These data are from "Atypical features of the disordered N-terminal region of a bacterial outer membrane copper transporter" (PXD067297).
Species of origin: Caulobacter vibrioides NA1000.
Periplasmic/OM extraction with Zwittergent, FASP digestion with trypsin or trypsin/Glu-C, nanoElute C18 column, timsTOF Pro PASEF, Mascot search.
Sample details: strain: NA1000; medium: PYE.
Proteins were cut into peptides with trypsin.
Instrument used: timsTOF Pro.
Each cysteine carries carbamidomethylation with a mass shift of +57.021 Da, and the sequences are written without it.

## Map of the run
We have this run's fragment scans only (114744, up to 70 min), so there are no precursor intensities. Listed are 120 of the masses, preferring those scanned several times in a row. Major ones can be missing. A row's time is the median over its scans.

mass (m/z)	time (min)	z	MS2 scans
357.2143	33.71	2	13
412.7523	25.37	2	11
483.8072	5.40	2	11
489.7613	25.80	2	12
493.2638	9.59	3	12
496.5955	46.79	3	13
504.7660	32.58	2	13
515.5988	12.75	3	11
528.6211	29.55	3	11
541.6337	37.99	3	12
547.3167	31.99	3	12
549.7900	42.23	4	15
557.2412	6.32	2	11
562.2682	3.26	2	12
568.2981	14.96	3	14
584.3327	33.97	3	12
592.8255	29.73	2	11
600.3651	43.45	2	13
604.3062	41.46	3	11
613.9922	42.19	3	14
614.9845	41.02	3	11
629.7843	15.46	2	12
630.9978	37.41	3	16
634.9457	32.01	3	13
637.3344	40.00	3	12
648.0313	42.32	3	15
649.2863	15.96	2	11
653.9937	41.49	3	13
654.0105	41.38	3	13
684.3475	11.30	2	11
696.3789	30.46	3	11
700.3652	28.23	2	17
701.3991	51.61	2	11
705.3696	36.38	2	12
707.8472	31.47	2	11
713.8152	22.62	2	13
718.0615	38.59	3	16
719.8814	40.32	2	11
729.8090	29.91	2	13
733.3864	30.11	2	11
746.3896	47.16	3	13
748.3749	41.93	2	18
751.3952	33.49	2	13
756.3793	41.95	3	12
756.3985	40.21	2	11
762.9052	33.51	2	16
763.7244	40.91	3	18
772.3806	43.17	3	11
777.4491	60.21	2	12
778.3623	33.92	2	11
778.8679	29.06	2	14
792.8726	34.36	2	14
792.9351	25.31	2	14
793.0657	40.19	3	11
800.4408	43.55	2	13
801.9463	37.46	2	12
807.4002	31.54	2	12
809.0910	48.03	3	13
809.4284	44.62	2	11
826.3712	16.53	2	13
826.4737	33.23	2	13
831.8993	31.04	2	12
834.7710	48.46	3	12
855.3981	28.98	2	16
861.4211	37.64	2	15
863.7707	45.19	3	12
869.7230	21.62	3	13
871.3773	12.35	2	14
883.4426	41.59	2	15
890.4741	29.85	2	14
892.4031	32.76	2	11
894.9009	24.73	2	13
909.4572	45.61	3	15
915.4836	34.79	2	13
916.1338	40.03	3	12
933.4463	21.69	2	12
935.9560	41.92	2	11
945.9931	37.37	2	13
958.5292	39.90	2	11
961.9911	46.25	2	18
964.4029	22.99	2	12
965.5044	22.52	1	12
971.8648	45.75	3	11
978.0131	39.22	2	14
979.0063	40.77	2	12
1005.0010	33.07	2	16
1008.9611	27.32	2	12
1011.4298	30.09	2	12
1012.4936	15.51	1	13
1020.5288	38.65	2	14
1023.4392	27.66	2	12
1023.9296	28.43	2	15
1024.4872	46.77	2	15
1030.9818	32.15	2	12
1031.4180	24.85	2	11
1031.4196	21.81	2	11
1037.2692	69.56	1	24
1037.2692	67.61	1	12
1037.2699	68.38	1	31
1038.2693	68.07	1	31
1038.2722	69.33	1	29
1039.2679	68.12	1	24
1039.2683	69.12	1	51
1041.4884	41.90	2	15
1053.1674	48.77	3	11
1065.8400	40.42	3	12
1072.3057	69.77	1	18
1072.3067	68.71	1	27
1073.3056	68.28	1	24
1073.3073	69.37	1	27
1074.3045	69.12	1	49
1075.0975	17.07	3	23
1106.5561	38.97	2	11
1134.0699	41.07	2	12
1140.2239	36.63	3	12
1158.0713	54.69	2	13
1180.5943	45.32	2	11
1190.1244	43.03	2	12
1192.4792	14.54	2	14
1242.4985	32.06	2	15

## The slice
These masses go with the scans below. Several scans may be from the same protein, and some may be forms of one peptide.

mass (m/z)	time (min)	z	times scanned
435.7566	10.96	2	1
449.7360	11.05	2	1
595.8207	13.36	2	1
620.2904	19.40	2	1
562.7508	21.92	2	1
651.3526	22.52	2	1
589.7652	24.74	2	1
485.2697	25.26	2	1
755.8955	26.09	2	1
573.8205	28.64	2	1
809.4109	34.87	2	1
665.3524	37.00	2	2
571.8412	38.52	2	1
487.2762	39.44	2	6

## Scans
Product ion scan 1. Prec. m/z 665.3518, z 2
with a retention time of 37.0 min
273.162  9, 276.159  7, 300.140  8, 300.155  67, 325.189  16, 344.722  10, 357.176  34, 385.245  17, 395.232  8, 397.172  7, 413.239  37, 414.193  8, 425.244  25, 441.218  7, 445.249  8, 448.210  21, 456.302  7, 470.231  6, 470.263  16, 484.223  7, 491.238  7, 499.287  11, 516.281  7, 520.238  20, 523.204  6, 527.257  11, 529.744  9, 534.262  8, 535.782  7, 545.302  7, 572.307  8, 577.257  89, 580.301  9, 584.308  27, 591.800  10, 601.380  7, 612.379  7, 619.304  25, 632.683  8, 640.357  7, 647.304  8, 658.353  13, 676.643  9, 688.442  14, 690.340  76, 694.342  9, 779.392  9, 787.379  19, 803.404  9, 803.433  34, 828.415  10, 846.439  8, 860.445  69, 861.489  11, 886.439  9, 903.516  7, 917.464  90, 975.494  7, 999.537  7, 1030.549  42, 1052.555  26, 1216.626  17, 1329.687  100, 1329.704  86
Peptide call: LGEIGGLIEGDTR
Confidence in the match: firm, 99%
Close rivals: none in contention
What each peak is: {"b3+": 300.155, "int. GEIG": 357.176, "a4+": 385.245, "b4-H2O+": 395.232, "b4+": 413.239, "y4+": 448.210, "b5+": 470.263, "y5+": 577.257, "y11++": 580.301, "b7+": 640.357, "y6+": 690.340, "y7+": 803.433, "y8+": 860.445, "y9+": 917.464, "y10+": 1030.549, "y12+": 1216.626, "precursor+": 1329.704}

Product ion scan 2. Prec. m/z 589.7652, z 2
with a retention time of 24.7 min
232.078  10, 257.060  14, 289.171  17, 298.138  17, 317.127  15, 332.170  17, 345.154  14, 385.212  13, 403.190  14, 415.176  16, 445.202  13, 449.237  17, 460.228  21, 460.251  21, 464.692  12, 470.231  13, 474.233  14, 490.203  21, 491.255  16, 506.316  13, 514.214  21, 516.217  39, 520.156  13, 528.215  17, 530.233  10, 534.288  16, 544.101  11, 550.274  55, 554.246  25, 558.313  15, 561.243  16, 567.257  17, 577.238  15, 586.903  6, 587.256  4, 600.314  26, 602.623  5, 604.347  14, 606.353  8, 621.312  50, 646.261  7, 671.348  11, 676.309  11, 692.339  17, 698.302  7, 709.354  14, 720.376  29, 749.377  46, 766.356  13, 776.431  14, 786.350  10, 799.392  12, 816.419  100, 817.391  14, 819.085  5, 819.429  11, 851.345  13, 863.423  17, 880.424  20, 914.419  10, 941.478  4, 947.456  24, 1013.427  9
Peptide call: ACMPDLSGTAR
Confidence in the match: firm, 99%
Close rivals: none in contention
What each peak is: {"b2+": 232.078, "y9++": 474.233, "y5+": 491.255, "y10++": 554.246, "y6+": 604.347, "y8-NH3+": 799.392, "y8+": 816.419, "y9+": 947.456}

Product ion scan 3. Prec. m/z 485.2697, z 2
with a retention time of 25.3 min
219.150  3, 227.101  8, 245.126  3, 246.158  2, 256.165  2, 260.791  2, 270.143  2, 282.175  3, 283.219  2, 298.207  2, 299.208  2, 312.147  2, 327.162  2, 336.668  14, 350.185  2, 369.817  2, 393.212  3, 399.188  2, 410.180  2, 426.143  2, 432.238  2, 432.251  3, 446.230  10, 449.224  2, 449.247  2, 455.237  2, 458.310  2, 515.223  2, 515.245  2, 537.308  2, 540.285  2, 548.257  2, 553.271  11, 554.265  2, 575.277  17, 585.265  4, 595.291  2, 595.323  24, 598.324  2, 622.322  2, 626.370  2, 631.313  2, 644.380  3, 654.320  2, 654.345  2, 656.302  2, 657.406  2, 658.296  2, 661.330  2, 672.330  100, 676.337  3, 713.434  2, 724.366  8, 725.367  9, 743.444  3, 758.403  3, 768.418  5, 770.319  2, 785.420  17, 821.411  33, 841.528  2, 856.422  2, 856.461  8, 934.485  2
Peptide call: IAIPEAEAR
Confidence in the match: firm, 99%
Close rivals: none in contention
What each peak is: {"int. PE": 227.101, "y2+": 246.158, "b3+": 298.207, "y6++": 336.668, "y7++": 393.212, "y4+": 446.230, "y5+": 575.277, "y6-H2O+": 654.320, "y6+": 672.330, "y7+": 785.420, "y8+": 856.461}

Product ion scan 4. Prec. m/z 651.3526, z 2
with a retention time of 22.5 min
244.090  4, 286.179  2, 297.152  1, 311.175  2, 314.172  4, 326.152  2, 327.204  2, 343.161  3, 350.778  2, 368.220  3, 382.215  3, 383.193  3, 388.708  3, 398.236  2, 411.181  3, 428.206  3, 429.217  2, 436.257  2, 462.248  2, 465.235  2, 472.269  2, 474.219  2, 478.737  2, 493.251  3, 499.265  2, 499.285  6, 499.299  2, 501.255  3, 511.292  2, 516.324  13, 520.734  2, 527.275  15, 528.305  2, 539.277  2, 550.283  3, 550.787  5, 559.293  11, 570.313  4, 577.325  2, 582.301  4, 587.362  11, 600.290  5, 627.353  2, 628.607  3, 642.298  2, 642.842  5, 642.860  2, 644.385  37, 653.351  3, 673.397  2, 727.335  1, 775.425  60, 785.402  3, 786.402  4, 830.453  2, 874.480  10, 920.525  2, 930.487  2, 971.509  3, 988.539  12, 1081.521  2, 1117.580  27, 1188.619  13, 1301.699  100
Peptide call: LAENVMGAVNKR
Confidence in the match: firm, 99%
Close rivals: none in contention
What each peak is: {"a3+": 286.179, "b3+": 314.172, "int. ENV": 343.161, "b4-NH3+": 411.181, "a5+": 499.285, "y4-NH3+": 499.299, "y4+": 516.324, "b5+": 527.275, "y10-H2O++": 550.283, "y10-NH3++": 550.787, "y10++": 559.293, "y5+": 587.362, "y6-NH3+": 627.353, "precursor-NH3++": 642.842, "y6+": 644.385, "y7+": 775.425, "y9-NH3+": 971.509, "y9+": 988.539, "y10+": 1117.580, "y11+": 1188.619, "precursor+": 1301.699}

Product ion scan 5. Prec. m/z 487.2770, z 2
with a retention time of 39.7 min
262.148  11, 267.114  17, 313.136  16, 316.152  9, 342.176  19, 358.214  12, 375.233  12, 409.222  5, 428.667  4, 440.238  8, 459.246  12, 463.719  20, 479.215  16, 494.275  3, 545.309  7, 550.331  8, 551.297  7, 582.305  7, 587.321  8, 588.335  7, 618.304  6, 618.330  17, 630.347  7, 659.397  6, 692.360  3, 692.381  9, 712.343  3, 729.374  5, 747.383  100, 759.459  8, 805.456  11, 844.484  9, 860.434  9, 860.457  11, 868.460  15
Peptide call: LLEGWLSR
Confidence in the match: firm, 99%
Close rivals: none in contention
What each peak is: {"y2+": 262.148, "y3-NH3+": 358.214, "y3+": 375.233, "y5+": 618.330, "y6-H2O+": 729.374, "y6+": 747.383, "y7+": 860.457}

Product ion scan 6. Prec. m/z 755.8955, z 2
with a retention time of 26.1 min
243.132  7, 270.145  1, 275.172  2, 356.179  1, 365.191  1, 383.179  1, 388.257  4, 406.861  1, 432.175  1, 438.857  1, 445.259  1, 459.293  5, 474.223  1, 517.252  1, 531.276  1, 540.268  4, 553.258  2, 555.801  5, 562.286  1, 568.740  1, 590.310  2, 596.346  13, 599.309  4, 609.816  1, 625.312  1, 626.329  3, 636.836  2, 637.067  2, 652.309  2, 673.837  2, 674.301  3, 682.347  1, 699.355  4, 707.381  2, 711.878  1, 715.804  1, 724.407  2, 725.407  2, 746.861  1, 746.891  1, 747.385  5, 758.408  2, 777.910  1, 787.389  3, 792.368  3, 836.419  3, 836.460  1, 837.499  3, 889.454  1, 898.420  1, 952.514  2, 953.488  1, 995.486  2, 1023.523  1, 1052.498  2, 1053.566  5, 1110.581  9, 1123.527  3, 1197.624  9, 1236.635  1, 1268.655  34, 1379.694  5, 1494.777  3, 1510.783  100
Peptide call: LEASGTDLQHALQK
Confidence in the match: firm, 99%
Close rivals: none in contention
What each peak is: {"b2+": 243.132, "y2+": 275.172, "y3+": 388.257, "y4+": 459.293, "b11-H2O++": 553.258, "y10++": 555.801, "y11-H2O++": 590.310, "y5+": 596.346, "y11++": 599.309, "b12-H2O++": 609.816, "y12-NH3++": 626.329, "b13-H2O++": 673.837, "b7+": 674.301, "y13++": 699.355, "y6-NH3+": 707.381, "y6+": 724.407, "precursor-H2O++": 746.891, "precursor-NH3++": 747.385, "b8+": 787.389, "y7+": 837.499, "b9-NH3+": 898.420, "y8+": 952.514, "b10+": 1052.498, "y9+": 1053.566, "y10+": 1110.581, "b11+": 1123.527, "y11+": 1197.624, "b12+": 1236.635, "y12+": 1268.655, "y13-H2O+": 1379.694, "precursor+": 1510.783}

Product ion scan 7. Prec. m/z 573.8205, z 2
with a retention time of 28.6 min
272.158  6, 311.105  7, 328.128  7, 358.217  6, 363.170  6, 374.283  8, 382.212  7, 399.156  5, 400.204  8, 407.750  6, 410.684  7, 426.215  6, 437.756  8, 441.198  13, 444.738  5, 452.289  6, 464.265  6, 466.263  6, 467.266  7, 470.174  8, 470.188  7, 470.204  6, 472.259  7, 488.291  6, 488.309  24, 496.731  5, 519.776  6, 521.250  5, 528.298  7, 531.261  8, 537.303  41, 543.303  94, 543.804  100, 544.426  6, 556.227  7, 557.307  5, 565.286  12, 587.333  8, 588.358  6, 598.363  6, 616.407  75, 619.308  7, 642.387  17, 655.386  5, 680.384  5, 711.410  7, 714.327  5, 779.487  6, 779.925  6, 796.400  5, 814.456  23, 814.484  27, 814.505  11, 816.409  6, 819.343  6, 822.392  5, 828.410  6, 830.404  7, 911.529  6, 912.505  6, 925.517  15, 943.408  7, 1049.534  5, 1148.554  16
Peptide call: unknown

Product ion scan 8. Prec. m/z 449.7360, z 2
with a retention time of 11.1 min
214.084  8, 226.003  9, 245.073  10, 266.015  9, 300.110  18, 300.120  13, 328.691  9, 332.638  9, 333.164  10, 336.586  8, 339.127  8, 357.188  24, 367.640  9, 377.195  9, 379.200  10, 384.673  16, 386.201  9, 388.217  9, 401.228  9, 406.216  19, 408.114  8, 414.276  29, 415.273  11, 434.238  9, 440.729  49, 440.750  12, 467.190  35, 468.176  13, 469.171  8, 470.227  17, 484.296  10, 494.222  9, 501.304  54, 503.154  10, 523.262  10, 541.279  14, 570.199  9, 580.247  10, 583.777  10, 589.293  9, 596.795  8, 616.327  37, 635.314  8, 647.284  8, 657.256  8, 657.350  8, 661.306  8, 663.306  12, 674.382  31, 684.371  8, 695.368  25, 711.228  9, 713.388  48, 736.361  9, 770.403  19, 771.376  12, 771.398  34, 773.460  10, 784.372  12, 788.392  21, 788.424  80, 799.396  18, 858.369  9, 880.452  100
Peptide call: QGPDSPVAK
Confidence in the match: firm, 99%
Close rivals: none in contention
What each peak is: {"int. PDS": 300.120, "y7++": 357.188, "y8-NH3++": 377.195, "y4+": 414.276, "precursor-H2O++": 440.729, "b5-H2O+": 467.190, "b5-NH3+": 468.176, "y5+": 501.304, "y6+": 616.327, "b7-H2O+": 663.306, "y7-H2O+": 695.368, "y7+": 713.388, "y8+": 770.403}

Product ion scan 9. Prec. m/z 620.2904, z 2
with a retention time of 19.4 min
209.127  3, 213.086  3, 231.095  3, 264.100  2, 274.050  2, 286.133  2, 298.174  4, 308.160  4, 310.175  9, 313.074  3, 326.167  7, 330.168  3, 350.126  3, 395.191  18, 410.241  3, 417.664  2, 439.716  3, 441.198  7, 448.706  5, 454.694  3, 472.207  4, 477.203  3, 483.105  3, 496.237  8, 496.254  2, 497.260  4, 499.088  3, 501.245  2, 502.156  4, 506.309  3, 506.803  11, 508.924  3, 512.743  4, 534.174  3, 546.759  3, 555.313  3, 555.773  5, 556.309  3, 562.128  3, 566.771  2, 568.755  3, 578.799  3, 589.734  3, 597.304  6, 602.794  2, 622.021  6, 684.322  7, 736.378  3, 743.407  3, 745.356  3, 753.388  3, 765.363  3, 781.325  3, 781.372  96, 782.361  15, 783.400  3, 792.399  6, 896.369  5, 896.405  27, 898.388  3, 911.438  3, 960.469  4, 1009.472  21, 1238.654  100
Peptide call: ETLDPSTGEYK
Confidence in the match: firm, 99%
Close rivals: none in contention
What each peak is: {"b2-H2O+": 213.086, "b2+": 231.095, "y2+": 310.175, "b3-H2O+": 326.167, "int. TLD": 330.168, "b4-H2O+": 441.198, "y8++": 448.706, "y4+": 496.237, "y10-H2O++": 546.759, "y10++": 555.773, "y6+": 684.322, "y7+": 781.372, "y8+": 896.405, "y9+": 1009.472}

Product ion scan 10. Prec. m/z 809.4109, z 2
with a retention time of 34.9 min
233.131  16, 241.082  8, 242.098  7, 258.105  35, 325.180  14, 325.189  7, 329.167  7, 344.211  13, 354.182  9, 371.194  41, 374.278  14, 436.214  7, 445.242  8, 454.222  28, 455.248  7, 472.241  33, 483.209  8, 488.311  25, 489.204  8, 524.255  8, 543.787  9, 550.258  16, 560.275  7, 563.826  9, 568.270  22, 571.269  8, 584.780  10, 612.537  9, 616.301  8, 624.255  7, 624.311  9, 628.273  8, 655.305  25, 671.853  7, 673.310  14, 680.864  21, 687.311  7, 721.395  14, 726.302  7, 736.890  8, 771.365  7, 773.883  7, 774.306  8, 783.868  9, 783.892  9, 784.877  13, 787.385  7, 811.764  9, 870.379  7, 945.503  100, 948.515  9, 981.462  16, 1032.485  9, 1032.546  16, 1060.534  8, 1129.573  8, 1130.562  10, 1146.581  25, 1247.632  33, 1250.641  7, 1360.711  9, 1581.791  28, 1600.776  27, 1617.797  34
Peptide call: EQLTNSPQTMDLIK
Confidence in the match: good, 90%
Close rivals: none in contention
What each peak is: {"b2-NH3+": 241.082, "b2+": 258.105, "b3+": 371.194, "b4-H2O+": 454.222, "b4+": 472.241, "y4+": 488.311, "b5-H2O+": 568.270, "y11++": 624.311, "b6-H2O+": 655.305, "y12-H2O++": 671.853, "b6+": 673.310, "y12++": 680.864, "y8+": 945.503, "b9-H2O+": 981.462, "y9+": 1032.546, "y10-NH3+": 1129.573, "y10+": 1146.581, "y11+": 1247.632, "y12+": 1360.711}

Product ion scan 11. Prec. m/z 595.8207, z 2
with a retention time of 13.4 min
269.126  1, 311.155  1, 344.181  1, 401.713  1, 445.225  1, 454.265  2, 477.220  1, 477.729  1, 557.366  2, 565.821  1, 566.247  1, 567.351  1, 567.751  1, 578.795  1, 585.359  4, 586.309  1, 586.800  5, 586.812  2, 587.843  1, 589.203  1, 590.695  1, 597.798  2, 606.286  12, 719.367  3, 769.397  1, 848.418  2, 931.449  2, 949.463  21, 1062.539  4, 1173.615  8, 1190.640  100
Peptide call: KLTEISESQR
Confidence in the match: firm, 99%
Close rivals: none in contention
What each peak is: {"int. LTE": 344.181, "b4-H2O+": 454.265, "a5+": 557.366, "b5-H2O+": 567.351, "b5+": 585.359, "precursor-H2O++": 586.812, "y5+": 606.286, "y6+": 719.367, "y7+": 848.418, "y8-H2O+": 931.449, "y8+": 949.463, "y9+": 1062.539, "precursor+": 1190.640}

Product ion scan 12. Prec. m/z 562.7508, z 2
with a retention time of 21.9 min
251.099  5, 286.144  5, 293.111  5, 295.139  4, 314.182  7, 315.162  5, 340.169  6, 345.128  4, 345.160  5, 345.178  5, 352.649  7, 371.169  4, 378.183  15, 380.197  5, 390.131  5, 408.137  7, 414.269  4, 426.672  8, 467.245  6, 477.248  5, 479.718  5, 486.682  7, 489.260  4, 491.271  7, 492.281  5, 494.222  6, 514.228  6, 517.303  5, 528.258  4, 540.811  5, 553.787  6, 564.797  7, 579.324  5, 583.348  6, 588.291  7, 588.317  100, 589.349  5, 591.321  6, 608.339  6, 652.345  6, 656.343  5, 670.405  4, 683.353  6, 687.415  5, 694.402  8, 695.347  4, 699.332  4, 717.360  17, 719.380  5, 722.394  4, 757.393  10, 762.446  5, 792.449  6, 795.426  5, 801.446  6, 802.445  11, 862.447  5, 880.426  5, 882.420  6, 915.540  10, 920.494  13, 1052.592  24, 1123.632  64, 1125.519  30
Peptide call: EDYEPLCAK
Confidence in the match: firm, 99%
Close rivals: none in contention
What each peak is: {"y5-NH3++": 286.144, "int. LCA": 345.160, "y3+": 378.183, "b3-H2O+": 390.131, "b3+": 408.137, "y4+": 491.271, "y5+": 588.317, "y6+": 717.360, "y7+": 880.426}

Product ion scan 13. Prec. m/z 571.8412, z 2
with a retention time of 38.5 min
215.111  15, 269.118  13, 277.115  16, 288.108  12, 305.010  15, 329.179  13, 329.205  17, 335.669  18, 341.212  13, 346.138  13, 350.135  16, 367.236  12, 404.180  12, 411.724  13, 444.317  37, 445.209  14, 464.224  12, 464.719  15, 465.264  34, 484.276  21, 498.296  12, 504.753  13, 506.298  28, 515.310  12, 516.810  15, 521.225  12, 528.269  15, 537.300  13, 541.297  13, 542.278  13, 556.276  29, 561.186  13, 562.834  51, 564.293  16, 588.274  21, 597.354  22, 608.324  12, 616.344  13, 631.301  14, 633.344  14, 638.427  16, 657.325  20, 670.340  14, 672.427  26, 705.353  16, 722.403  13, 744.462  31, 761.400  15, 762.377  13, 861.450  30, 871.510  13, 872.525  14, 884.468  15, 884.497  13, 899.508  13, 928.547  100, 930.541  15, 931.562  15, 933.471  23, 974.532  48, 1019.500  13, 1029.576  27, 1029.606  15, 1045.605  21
Peptide call: LTGGAAVEALIK
Confidence in the match: firm, 99%
Close rivals: none in contention
What each peak is: {"b4+": 329.179, "y4+": 444.317, "y11-H2O++": 506.298, "y11++": 515.310, "precursor-H2O++": 562.834, "y6+": 672.427, "y9+": 871.510, "y10+": 928.547, "y11+": 1029.606}

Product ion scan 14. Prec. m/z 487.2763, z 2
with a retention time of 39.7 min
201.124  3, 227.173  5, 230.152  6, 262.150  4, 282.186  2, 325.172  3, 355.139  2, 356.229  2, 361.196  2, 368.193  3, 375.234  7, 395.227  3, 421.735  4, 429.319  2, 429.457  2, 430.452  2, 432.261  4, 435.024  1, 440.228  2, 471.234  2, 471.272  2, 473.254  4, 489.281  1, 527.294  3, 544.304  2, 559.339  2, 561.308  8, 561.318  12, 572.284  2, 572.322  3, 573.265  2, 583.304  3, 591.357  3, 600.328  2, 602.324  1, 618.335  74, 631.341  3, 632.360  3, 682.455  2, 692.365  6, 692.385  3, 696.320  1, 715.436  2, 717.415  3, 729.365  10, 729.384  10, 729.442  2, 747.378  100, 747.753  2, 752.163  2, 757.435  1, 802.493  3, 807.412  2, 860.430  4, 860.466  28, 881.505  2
Same precursor as scan 5 and at about the same time. The peaks in common include that scan's y2+, y3+, y5+, y6+ and y7+.
Peptide call: LLEGWLSR
Confidence in the match: firm, 99%
Close rivals: none in contention
What each peak is: {"int. LS": 201.124, "b2+": 227.173, "y2+": 262.150, "y3+": 375.234, "b4-H2O+": 395.227, "y4+": 561.318, "y5-H2O+": 600.328, "y5+": 618.335, "y6-H2O+": 729.365, "y6+": 747.378, "y7+": 860.466}

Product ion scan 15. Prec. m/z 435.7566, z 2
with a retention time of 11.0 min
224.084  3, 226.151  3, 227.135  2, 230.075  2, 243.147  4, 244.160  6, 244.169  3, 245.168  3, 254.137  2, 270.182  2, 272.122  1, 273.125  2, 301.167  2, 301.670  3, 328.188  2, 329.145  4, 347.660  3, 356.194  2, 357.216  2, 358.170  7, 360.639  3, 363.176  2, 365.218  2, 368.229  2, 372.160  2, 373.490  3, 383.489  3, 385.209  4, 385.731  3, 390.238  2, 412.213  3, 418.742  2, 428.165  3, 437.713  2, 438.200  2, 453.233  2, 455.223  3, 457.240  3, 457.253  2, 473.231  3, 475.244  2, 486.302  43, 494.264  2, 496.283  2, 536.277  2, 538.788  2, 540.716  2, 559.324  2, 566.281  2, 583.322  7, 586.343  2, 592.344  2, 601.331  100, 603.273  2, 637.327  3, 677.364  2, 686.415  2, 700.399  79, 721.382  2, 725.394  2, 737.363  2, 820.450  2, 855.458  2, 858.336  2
Peptide call: GLVDGGKPK
Confidence in the match: good, 90%
Close rivals: none in contention
What each peak is: {"int. DGG": 230.075, "int. GGK": 243.147, "y2+": 244.169, "b3+": 270.182, "y6++": 301.167, "int. LVD": 328.188, "int. VDGG": 329.145, "a4+": 357.216, "int. DGGK": 358.170, "b4+": 385.209, "y5+": 486.302, "y6-H2O+": 583.322, "y6+": 601.331, "y7+": 700.399}

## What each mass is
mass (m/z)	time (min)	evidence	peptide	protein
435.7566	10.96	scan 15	GLVDGGKPK	Uncharacterized protein (A0A0H3C339)
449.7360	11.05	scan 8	QGPDSPVAK	Uncharacterized protein (A0A0H3C339)
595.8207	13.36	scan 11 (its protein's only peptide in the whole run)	KLTEISESQR	RpoE-family sigma factor (A0A0H3C440) (rests on one peptide)
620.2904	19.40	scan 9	ETLDPSTGEYK	Uncharacterized protein (A0A0H3C339)
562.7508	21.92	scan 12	EDYEPLCAK	Uncharacterized protein (A0A0H3C339)
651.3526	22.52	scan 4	LAENVMGAVNKR	Uncharacterized protein (A0A0H3C339)
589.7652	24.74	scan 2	ACMPDLSGTAR	Uncharacterized protein (A0A0H3C339)
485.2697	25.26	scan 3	IAIPEAEAR	Uncharacterized protein (A0A0H3C339)
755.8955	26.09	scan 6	LEASGTDLQHALQK	Uncharacterized protein (A0A0H3C339)
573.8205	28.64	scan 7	no label	-
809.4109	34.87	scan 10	EQLTNSPQTMDLIK	Uncharacterized protein (A0A0H3C339)
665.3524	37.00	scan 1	LGEIGGLIEGDTR	Uncharacterized protein (A0A0H3C339)
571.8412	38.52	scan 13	LTGGAAVEALIK	Uncharacterized protein (A0A0H3C339)
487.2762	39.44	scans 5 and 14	LLEGWLSR	Uncharacterized protein (A0A0H3C339)

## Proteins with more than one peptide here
- Scans 1, 2, 3, 4, 5, 6, 8, 9, 10, 12, 13, 14 and 15: 12 peptides of Uncharacterized protein (CCNA_00236, A0A0H3C339). These scans cover residues 51-61, 69-77, 105-112, 130-152, 284-295, 302-312, 413-424, 445-453, 472-493 and 545-558 of its 565 residues.